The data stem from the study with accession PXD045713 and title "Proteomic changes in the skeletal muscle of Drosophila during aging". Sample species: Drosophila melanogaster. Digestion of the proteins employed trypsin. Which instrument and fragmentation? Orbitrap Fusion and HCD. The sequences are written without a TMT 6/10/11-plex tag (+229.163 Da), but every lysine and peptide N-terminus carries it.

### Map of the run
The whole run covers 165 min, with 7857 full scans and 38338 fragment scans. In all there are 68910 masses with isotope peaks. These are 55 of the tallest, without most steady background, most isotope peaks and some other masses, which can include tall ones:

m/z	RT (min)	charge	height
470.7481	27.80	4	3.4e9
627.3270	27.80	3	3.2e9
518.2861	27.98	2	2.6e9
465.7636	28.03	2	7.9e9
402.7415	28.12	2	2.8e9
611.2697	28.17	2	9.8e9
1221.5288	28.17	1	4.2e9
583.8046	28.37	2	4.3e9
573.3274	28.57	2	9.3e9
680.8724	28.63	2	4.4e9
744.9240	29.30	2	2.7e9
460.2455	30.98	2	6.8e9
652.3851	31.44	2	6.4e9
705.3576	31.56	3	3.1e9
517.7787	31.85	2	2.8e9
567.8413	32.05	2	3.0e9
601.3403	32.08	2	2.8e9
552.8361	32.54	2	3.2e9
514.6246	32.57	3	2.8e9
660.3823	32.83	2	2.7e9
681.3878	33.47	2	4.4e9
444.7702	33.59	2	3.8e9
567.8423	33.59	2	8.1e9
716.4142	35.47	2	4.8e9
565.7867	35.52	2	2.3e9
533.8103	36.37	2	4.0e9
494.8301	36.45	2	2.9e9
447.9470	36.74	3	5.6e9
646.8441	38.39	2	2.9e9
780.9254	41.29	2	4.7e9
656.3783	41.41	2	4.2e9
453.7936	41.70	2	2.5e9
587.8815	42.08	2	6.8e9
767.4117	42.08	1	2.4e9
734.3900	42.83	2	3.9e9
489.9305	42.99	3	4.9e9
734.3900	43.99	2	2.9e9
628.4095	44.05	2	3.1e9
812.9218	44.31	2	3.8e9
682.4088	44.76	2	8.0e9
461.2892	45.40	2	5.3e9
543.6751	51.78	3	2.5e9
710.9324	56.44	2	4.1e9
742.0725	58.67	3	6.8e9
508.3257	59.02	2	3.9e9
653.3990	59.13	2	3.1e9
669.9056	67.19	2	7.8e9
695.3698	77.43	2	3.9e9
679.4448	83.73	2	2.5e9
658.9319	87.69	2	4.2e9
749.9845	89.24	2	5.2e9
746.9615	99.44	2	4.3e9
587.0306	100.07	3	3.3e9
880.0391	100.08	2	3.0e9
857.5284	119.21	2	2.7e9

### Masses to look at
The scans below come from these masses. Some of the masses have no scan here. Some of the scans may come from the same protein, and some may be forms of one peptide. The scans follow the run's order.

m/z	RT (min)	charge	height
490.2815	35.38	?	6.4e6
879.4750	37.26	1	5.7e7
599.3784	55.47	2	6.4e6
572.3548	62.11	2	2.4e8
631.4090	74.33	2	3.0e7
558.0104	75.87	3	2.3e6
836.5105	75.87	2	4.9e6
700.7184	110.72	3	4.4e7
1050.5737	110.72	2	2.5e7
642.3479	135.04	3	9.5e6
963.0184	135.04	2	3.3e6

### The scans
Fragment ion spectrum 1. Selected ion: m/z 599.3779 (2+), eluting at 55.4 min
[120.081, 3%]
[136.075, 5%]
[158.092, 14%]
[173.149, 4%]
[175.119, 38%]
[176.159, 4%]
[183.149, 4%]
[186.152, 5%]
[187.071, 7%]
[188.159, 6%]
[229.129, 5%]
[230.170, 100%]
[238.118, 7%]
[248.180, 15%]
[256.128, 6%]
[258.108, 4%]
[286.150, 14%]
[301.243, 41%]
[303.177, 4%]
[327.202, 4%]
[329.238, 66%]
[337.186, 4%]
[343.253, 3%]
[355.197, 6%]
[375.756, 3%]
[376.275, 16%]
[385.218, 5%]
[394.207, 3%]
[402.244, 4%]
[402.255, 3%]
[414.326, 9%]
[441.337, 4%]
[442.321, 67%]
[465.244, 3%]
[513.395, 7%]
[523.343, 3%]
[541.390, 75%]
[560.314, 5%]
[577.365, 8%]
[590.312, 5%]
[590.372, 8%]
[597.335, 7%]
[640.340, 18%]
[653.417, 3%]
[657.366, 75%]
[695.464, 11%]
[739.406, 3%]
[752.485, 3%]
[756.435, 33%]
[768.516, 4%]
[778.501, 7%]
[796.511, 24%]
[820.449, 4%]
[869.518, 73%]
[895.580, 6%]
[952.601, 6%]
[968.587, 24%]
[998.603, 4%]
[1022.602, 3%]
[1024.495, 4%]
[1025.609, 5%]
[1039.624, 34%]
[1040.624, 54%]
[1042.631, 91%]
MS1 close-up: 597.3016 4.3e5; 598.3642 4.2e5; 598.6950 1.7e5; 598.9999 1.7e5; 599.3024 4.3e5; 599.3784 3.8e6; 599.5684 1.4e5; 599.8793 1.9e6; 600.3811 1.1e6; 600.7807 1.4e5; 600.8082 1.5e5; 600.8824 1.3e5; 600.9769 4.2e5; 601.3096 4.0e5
Sequence: VIVPGTVGAR
Probability: 99%
Source protein: Sulfite oxidase, mitochondrial (shop, Q9VWP4)
Peak identities: y1-NH3 (158.092); y1 (175.119); y2-NH3 (229.129); intact tag (230.170); internal PGT-H2O (238.118); internal PGT (256.128); y3-NH3 (286.150); a1 (301.243); y3 (303.177); b1 (329.238); internal VPGT (355.197); y4-NH3 (385.218); y4 (402.244); a2 (414.326); b2 (442.321); a3 (513.395); b3 (541.390); y6 (560.314); prec-H2O++ (590.372); y7-NH3 (640.340); y7 (657.366); b5 (695.464); y8-NH3 (739.406); y8 (756.435); a6 (768.516); b6-H2O (778.501); b6 (796.511); y9 (869.518); b7 (895.580); b8 (952.601)

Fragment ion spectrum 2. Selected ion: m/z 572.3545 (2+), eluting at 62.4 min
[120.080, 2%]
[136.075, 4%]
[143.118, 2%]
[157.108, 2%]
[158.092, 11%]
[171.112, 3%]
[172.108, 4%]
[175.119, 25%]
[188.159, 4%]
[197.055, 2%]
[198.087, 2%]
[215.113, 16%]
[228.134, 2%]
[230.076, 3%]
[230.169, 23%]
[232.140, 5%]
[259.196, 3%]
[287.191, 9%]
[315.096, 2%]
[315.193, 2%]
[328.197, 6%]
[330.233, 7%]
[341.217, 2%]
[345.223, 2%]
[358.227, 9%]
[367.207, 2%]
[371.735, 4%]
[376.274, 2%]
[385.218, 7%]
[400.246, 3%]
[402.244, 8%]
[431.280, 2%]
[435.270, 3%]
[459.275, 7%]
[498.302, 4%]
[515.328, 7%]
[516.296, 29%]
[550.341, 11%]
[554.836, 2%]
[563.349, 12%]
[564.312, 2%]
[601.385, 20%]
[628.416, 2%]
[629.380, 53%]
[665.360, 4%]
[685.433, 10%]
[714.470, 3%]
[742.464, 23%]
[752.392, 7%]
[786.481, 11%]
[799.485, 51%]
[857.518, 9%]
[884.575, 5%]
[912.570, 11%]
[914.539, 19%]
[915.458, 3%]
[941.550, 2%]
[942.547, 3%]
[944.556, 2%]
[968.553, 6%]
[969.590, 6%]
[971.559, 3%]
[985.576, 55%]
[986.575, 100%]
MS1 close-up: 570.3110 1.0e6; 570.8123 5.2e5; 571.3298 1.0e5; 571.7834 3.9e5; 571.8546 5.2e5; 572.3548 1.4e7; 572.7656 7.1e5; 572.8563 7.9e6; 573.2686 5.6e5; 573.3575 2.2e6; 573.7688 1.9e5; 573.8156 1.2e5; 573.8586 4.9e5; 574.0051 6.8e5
Sequence: GATGILGLGR
Probability: 99%
Source protein: GH08978p (Dmel\CG10126, Q86PF4)
Peak identities: internal GI-CO (143.118); y1-H2O (157.108); y1-NH3 (158.092); internal GI (171.112); y1 (175.119); y2-NH3 (215.113); internal GLG (228.134); intact tag (230.169); y2 (232.140); a1 (259.196); b1 (287.191); y3-NH3 (328.197); a2 (330.233); internal GILG (341.217); y3 (345.223); b2 (358.227); y4-NH3 (385.218); y4 (402.244); a3 (431.280); b3 (459.275); y5-NH3 (498.302); y5 (515.328); b4 (516.296); prec-H2O++ (563.349); a5 (601.385); y6 (628.416); b5 (629.380); y7 (685.433); a6 (714.470); b6 (742.464); y8 (786.481); b7 (799.485); y9 (857.518); a8 (884.575); b8 (912.570); b9 (969.590)

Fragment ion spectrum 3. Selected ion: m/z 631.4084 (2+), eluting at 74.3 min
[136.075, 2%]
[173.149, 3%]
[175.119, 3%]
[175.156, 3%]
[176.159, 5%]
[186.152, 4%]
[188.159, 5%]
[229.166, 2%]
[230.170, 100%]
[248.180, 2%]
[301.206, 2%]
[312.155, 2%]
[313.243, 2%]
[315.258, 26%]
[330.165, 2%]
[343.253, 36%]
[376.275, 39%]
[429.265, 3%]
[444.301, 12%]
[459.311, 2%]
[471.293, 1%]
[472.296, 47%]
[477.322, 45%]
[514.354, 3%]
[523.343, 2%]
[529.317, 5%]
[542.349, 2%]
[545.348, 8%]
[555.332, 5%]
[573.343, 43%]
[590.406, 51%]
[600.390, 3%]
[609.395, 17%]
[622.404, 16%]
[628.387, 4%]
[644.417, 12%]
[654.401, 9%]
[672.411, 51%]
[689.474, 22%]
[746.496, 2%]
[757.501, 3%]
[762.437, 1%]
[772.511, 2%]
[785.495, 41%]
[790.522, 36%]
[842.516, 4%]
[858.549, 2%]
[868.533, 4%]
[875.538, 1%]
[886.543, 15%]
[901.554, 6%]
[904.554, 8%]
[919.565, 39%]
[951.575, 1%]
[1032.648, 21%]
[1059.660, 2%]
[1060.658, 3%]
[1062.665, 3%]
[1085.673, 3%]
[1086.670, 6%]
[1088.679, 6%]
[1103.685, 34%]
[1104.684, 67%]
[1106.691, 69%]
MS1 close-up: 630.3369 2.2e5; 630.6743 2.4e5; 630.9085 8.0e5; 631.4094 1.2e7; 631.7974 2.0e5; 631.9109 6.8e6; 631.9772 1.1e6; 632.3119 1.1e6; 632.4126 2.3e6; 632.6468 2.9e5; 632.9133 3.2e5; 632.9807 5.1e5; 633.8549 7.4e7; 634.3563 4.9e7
Sequence: LETVLTK
Probability: 99%
Source protein: Acyl-coenzyme A oxidase (Acox57D-p, Q7K0I0)
Peak identities: intact tag (230.170); internal ETV-H2O (312.155); a1 (315.258); internal ETV (330.165); b1 (343.253); y1 (376.275); a2 (444.301); y2-H2O (459.311); b2 (472.296); y2 (477.322); a3 (545.348); b3-H2O (555.332); b3 (573.343); y3 (590.406); prec-H2O++ (622.404); a4 (644.417); b4-H2O (654.401); b4 (672.411); y4 (689.474); a5 (757.501); y5-H2O (772.511); b5 (785.495); y5 (790.522); a6 (858.549); b6-H2O (868.533); b6 (886.543); y6-H2O (901.554); y6 (919.565)

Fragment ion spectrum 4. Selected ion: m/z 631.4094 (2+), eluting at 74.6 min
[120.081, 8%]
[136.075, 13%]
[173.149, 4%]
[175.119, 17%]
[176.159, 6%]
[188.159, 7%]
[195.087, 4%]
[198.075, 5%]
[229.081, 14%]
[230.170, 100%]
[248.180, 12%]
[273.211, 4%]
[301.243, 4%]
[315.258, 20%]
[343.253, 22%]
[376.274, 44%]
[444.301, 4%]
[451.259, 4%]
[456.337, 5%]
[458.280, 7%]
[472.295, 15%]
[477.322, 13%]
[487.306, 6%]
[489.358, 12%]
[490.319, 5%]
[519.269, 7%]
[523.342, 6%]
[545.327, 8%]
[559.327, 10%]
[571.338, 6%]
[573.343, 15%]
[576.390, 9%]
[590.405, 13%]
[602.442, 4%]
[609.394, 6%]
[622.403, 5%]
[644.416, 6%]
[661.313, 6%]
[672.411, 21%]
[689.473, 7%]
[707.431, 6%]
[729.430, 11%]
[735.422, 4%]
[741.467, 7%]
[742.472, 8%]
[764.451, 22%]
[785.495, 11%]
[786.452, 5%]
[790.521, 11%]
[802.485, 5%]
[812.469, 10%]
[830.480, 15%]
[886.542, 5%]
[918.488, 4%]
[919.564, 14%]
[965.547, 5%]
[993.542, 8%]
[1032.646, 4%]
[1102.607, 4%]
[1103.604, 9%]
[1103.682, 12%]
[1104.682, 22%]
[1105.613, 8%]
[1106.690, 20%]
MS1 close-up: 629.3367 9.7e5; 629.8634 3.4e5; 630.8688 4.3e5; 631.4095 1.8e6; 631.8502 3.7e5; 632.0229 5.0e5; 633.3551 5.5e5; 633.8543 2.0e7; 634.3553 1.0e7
Same precursor as scan 3 and at about the same time. The peaks in common include that scan's b5, b6, y1, y2, y3, y4, y5 and y6.
Sequence: LETVLTK
Probability: 99%
Source protein: Acyl-coenzyme A oxidase (Acox57D-p, Q7K0I0)
Peak identities: intact tag (230.170); a1 (315.258); b1 (343.253); y1 (376.274); a2 (444.301); b2 (472.295); y2 (477.322); b3 (573.343); y3 (590.405); prec-H2O++ (622.403); a4 (644.416); b4 (672.411); y4 (689.473); b5 (785.495); y5 (790.521); b6 (886.542); y6 (919.564)

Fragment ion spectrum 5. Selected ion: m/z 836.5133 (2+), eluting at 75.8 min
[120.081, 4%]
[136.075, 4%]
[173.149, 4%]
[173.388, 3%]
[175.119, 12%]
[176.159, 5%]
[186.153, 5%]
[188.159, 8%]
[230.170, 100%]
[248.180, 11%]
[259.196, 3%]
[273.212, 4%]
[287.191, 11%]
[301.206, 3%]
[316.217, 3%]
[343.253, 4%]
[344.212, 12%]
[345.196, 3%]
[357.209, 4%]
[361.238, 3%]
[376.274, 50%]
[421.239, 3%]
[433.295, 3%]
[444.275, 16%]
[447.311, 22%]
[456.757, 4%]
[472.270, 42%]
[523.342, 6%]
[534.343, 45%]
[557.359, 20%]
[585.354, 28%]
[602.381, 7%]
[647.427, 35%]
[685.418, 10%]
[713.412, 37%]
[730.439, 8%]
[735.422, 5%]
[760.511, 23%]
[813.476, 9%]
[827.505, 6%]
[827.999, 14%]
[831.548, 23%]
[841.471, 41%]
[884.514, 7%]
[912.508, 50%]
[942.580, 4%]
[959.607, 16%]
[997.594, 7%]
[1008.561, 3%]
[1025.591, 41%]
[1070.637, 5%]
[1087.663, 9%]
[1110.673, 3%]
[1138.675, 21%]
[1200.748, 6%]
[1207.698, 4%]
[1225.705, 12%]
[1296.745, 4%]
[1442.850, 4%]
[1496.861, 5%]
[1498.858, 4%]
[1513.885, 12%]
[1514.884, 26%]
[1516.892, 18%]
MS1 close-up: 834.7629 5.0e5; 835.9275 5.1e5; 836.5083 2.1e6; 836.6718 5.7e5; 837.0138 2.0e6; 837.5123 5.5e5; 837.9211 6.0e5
Sequence: GGQLQQALLSAK
Probability: 99%
Source protein: Elongator complex protein 1 (Elp1, Q9VGK7)
Peak identities: intact tag (230.170); a1 (259.196); b1 (287.191); a2 (316.217); b2 (344.212); y1 (376.274); a3 (444.275); y2 (447.311); b3 (472.270); y3 (534.343); a4 (557.359); b4 (585.354); y4 (647.427); a5 (685.418); b5 (713.412); y5 (760.511); a6 (813.476); prec-H2O++ (827.505); prec-NH3++ (827.999); y6 (831.548); b6 (841.471); a7 (884.514); b7 (912.508); y7-NH3 (942.580); y7 (959.607); a8 (997.594); b8-NH3 (1008.561); b8 (1025.591); y8-NH3 (1070.637); y8 (1087.663); a9 (1110.673); b9 (1138.675); y9 (1200.748); b10-H2O (1207.698); b10 (1225.705); b11 (1296.745)

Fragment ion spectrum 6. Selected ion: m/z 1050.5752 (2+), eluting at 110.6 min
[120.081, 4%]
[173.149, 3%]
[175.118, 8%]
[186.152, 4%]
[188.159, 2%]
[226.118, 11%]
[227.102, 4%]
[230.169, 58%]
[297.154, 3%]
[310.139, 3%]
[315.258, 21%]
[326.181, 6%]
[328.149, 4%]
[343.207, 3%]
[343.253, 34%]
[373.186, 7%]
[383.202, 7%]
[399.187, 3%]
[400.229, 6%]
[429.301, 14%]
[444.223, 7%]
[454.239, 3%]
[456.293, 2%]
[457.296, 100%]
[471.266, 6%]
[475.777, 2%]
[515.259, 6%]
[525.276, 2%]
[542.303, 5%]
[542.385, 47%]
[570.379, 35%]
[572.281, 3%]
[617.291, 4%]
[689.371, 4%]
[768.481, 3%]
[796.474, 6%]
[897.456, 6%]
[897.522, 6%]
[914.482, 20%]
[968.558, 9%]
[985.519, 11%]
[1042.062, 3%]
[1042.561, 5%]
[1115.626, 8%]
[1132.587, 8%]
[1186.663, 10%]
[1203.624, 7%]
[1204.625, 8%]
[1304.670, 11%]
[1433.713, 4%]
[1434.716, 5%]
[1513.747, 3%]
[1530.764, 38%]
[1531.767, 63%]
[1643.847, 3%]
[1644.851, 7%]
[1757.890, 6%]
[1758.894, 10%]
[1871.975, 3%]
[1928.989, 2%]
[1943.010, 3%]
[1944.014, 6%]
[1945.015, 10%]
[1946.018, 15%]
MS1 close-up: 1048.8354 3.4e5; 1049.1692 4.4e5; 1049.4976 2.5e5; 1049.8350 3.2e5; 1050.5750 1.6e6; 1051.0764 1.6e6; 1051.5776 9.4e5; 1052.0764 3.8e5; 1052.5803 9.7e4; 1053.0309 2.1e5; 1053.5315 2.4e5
Sequence: LNLPETAFAPQFAAGPAR
Probability: 99%
Source protein: GM03767p (mRpL12, Q9VSR5)
Peak identities: imm. F (120.081); y1 (175.118); internal PQ (226.118); internal PE (227.102); intact tag (230.169); internal APQ (297.154); internal PET-H2O (310.139); a1 (315.258); y3-NH3 (326.181); internal PET (328.149); y3 (343.207); b1 (343.253); internal PQF (373.186); y4-NH3 (383.202); internal PETA (399.187); y4 (400.229); a2 (429.301); internal FAPQ (444.223); y5-NH3 (454.239); b2 (457.296); y5 (471.266); internal PQFAA (515.259); y6-NH3 (525.276); y6 (542.303); a3 (542.385); b3 (570.379); internal PQFAAG (572.281); internal PETAFA (617.291); y7 (689.371); a5 (768.481); b5 (796.474); y9-NH3 (897.456); b6 (897.522); y9 (914.482); b7 (968.558); y10 (985.519); prec-NH3++ (1042.062); prec-NH3++ iso1 (1042.561); b8 (1115.626); y11 (1132.587); b9 (1186.663); y12 (1203.624); y12 iso1 (1204.625); y13 (1304.670); y14 (1433.713); y14 iso1 (1434.716); y15-NH3 (1513.747); y15 (1530.764); y15 iso1 (1531.767); y16 (1643.847); y17 (1757.890); y17 iso1 (1758.894)

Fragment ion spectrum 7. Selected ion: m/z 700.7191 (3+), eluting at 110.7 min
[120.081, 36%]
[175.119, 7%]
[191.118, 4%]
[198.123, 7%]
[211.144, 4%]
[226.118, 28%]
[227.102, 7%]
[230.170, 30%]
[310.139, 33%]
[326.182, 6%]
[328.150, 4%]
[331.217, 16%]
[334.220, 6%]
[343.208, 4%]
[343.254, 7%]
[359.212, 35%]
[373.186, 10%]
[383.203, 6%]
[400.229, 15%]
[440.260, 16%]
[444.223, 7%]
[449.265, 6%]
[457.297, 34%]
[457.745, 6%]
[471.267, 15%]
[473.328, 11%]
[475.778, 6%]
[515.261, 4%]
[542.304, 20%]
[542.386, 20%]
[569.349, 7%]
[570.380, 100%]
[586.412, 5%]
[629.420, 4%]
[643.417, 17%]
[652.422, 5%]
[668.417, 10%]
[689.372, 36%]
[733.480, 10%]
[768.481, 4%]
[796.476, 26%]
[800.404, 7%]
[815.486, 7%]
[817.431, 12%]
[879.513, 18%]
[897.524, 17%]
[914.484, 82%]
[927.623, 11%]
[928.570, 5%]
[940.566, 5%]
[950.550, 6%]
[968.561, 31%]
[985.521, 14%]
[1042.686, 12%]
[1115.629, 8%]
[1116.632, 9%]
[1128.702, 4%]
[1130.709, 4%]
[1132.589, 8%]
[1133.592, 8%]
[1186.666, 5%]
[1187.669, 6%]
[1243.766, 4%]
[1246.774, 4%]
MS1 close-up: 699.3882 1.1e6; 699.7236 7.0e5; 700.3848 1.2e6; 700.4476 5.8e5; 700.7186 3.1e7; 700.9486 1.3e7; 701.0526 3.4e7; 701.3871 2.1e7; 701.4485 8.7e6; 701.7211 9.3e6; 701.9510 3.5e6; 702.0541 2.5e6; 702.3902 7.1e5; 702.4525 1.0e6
The same neutral mass as scan 6, in a different charge state and at about the same time. The peaks in common include scan 6's y3, y4, y5, y6, y7, y9, y10 and y11.
Sequence: LNLPETAFAPQFAAGPAR
Probability: 99%
Source protein: GM03767p (mRpL12, Q9VSR5)
Peak identities: imm. F (120.081); y1 (175.119); internal PQ-CO (198.123); internal LP (211.144); internal PQ (226.118); internal PE (227.102); intact tag (230.170); internal PET-H2O (310.139); y3-NH3 (326.182); internal PET (328.150); y3 (343.208); b1 (343.254); internal PQF (373.186); y4-NH3 (383.203); y4 (400.229); internal FAPQ (444.223); b2 (457.297); y9++ (457.745); y5 (471.267); internal PQFAA (515.261); y6 (542.304); a3 (542.386); b3 (570.380); y7 (689.372); a5 (768.481); b5 (796.476); y8-NH3 (800.404); y8 (817.431); b6-H2O (879.513); b6 (897.524); y9 (914.484); a7 (940.566); b7-H2O (950.550); b7 (968.561); y10 (985.521); b8 (1115.629); b8 iso1 (1116.632); y11 (1132.589); y11 iso1 (1133.592); b9 (1186.666); b9 iso1 (1187.669)

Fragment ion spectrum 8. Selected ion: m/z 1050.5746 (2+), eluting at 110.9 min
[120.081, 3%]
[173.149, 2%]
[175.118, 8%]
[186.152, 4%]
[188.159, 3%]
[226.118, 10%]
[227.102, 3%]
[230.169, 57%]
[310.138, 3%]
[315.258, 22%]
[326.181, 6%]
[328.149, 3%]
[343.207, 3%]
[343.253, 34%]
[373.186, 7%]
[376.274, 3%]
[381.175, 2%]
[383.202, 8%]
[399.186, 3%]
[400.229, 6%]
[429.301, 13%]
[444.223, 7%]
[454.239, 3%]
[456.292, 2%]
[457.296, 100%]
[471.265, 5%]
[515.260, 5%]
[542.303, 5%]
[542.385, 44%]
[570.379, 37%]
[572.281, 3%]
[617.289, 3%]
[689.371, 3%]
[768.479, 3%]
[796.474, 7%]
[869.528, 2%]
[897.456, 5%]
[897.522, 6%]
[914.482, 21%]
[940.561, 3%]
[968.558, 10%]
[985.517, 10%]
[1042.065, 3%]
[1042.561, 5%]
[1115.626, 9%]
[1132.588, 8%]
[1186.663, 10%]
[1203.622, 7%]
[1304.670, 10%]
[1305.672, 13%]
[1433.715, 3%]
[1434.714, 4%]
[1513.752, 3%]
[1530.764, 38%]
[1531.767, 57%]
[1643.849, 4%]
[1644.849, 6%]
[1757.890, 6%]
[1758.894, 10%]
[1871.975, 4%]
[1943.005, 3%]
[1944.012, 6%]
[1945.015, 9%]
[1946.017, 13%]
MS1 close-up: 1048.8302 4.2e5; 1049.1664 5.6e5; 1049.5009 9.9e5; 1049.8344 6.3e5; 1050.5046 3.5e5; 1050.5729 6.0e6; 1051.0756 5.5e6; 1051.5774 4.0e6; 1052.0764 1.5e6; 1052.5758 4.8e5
Same neutral mass as scan 7, at another charge and at about the same time. Recurring here: that scan's y3, y4, y5, y6, y7, y9, y10 and y11.
Sequence: LNLPETAFAPQFAAGPAR
Probability: 99%
Source protein: GM03767p (mRpL12, Q9VSR5)
Peak identities: imm. F (120.081); y1 (175.118); internal PQ (226.118); internal PE (227.102); intact tag (230.169); internal PET-H2O (310.138); a1 (315.258); y3-NH3 (326.181); internal PET (328.149); y3 (343.207); b1 (343.253); internal PQF (373.186); y4-NH3 (383.202); internal PETA (399.186); y4 (400.229); a2 (429.301); internal FAPQ (444.223); y5-NH3 (454.239); b2 (457.296); y5 (471.265); internal PQFAA (515.260); y6 (542.303); a3 (542.385); b3 (570.379); internal PQFAAG (572.281); internal PETAFA (617.289); y7 (689.371); a5 (768.479); b5 (796.474); a6 (869.528); y9-NH3 (897.456); b6 (897.522); y9 (914.482); a7 (940.561); b7 (968.558); y10 (985.517); prec-NH3++ (1042.065); prec-NH3++ iso1 (1042.561); b8 (1115.626); y11 (1132.588); b9 (1186.663); y12 (1203.622); y13 (1304.670); y13 iso1 (1305.672); y14 (1433.715); y14 iso1 (1434.714); y15 (1530.764); y15 iso1 (1531.767); y16 (1643.849); y16 iso1 (1644.849); y17 (1757.890); y17 iso1 (1758.894)

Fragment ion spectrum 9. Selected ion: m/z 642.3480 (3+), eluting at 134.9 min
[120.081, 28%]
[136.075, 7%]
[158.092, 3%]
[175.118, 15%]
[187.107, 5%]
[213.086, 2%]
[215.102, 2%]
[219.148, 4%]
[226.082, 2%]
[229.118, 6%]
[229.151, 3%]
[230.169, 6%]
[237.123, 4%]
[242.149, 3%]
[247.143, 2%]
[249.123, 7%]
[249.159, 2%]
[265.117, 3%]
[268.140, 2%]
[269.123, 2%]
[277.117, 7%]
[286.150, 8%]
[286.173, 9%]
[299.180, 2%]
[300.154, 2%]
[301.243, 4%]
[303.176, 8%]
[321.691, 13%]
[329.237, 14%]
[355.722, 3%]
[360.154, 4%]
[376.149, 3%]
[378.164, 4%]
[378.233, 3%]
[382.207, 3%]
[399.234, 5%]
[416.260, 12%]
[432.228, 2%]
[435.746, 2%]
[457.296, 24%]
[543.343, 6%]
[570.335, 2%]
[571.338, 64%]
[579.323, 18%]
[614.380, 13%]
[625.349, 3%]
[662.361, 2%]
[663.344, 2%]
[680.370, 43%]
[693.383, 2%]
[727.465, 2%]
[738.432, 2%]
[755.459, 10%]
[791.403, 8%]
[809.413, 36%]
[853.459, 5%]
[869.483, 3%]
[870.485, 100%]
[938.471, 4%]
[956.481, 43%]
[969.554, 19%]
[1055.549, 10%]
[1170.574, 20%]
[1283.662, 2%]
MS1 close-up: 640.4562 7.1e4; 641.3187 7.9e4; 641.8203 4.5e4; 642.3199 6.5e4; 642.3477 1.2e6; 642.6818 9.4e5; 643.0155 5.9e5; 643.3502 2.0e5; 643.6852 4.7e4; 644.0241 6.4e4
Sequence: VQNALDVFETYLQR
Probability: 99%
Source protein: GST-containing FLYWCH zinc-finger protein (gfzf, Q6NP69)
Peak identities: imm. F (120.081); imm. Y (136.075); y1-NH3 (158.092); y1 (175.118); internal DV-CO (187.107); internal DV (215.102); internal VF-CO (219.148); internal LD (229.118); intact tag (230.169); internal TY-CO (237.123); internal LQ (242.149); internal VF (247.143); internal FE-CO (249.123); internal TY (265.117); internal FE (277.117); y2-NH3 (286.150); internal ALD (300.154); a1 (301.243); y2 (303.176); b1 (329.237); internal FET-H2O (360.154); internal FET (378.164); y3-NH3 (399.234); y3 (416.260); b2 (457.296); a3 (543.343); b3 (571.338); y4 (579.323); b4-NH3 (625.349); y5-H2O (662.361); y5-NH3 (663.344); y5 (680.370); a5 (727.465); b5-NH3 (738.432); b5 (755.459); y6-H2O (791.403); y6 (809.413); b6-NH3 (853.459); b6 (870.485); y7-H2O (938.471); y7 (956.481); b7 (969.554); y8 (1055.549); y9 (1170.574); y10 (1283.662)

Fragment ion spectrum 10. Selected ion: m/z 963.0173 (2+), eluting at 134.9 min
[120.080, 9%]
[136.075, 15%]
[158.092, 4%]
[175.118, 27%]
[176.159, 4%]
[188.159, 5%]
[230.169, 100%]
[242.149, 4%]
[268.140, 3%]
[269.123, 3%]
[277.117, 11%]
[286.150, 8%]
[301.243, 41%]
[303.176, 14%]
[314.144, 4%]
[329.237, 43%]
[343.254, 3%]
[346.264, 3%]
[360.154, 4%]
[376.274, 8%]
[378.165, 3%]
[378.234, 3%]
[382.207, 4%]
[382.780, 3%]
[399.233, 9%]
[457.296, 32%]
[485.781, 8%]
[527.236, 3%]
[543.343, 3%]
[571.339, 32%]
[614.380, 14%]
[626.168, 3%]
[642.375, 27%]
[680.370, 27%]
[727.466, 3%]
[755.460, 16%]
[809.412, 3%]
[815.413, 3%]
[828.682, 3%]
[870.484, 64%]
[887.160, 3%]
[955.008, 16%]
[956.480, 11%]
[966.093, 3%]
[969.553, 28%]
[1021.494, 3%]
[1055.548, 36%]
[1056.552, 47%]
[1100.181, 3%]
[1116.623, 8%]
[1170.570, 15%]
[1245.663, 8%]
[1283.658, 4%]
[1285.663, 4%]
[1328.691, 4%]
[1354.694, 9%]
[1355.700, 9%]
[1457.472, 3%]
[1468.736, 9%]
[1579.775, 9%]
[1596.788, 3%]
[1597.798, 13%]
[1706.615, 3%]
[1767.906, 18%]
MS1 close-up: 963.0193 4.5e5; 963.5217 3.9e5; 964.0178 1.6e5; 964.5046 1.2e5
Same neutral mass as scan 9, at another charge and at about the same time. Recurring here: scan 9's y1, y2, y5, y6, y7, y8, y9 and y10.
Sequence: VQNALDVFETYLQR
Probability: 99%
Source protein: GST-containing FLYWCH zinc-finger protein (gfzf, Q6NP69)
Peak identities: imm. F (120.080); imm. Y (136.075); y1-NH3 (158.092); y1 (175.118); intact tag (230.169); internal LQ (242.149); internal FE (277.117); y2-NH3 (286.150); a1 (301.243); y2 (303.176); internal QNA (314.144); b1 (329.237); internal FET-H2O (360.154); internal FET (378.165); y3-NH3 (399.233); b2 (457.296); a3 (543.343); b3 (571.339); a4 (614.380); b4 (642.375); y5 (680.370); a5 (727.466); b5 (755.460); y6 (809.412); b6 (870.484); y7 (956.480); b7 (969.553); y8 (1055.548); y8 iso1 (1056.552); b8 (1116.623); y9 (1170.570); b9 (1245.663); y10 (1283.658); b10-H2O (1328.691); y11 (1354.694); y11 iso1 (1355.700); y12 (1468.736); y13-NH3 (1579.775); y13 (1596.788)

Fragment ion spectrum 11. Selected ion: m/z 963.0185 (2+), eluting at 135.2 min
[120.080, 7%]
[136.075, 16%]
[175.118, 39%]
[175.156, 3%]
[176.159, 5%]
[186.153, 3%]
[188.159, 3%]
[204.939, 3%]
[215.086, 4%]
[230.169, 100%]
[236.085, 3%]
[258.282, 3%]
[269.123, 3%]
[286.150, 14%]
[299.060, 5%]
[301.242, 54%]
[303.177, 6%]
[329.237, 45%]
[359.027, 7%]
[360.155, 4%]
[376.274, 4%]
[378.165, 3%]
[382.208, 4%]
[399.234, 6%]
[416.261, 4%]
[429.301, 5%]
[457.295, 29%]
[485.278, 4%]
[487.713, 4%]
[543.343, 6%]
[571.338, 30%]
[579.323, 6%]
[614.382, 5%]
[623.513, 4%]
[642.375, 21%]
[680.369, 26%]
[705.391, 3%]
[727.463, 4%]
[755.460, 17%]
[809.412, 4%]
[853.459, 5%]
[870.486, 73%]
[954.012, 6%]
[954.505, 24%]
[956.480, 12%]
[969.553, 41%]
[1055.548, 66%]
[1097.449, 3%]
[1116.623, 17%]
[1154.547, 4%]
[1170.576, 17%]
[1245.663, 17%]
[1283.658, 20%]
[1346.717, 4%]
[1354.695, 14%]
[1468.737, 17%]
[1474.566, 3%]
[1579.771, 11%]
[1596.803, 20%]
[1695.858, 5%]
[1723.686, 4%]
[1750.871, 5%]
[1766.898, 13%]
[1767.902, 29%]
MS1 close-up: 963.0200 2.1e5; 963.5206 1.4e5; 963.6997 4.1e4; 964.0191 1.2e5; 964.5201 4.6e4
Same neutral mass as scan 9, at another charge and at about the same time. Shared peaks include that scan's y3, y4, y5, y6, y7, y8, y9 and y10.
Sequence: VQNALDVFETYLQR
Probability: 99%
Source protein: GST-containing FLYWCH zinc-finger protein (gfzf, Q6NP69)
Peak identities: imm. F (120.080); imm. Y (136.075); y1 (175.118); intact tag (230.169); y2-NH3 (286.150); a1 (301.242); y2 (303.177); b1 (329.237); internal FET-H2O (360.155); internal FET (378.165); y3-NH3 (399.234); y3 (416.261); a2 (429.301); b2 (457.295); a3 (543.343); b3 (571.338); y4 (579.323); a4 (614.382); b4 (642.375); y5 (680.369); a5 (727.463); b5 (755.460); y6 (809.412); b6-NH3 (853.459); b6 (870.486); prec-H2O++ (954.012); prec-NH3++ (954.505); y7 (956.480); b7 (969.553); y8 (1055.548); b8 (1116.623); y9 (1170.576); b9 (1245.663); y10 (1283.658); b10 (1346.717); y11 (1354.695); y12 (1468.737); y13-NH3 (1579.771); y13 (1596.803)

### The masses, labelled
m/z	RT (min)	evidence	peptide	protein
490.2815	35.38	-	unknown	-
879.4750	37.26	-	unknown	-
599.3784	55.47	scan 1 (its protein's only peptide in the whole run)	VIVPGTVGAR	shop (rests on one peptide)
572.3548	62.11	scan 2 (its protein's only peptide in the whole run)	GATGILGLGR	GH08978p (Q86PF4) (rests on one peptide)
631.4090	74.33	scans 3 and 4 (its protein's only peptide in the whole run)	LETVLTK	Acox57D-p (rests on one peptide)
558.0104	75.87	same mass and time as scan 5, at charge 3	GGQLQQALLSAK	Elp1
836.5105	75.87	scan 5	GGQLQQALLSAK	Elp1
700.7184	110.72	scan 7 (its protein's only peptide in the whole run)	LNLPETAFAPQFAAGPAR	mRpL12 (rests on one peptide)
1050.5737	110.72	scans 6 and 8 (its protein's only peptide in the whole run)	LNLPETAFAPQFAAGPAR	mRpL12 (rests on one peptide)
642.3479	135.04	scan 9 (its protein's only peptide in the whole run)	VQNALDVFETYLQR	gfzf (rests on one peptide)
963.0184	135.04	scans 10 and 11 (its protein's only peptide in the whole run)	VQNALDVFETYLQR	gfzf (rests on one peptide)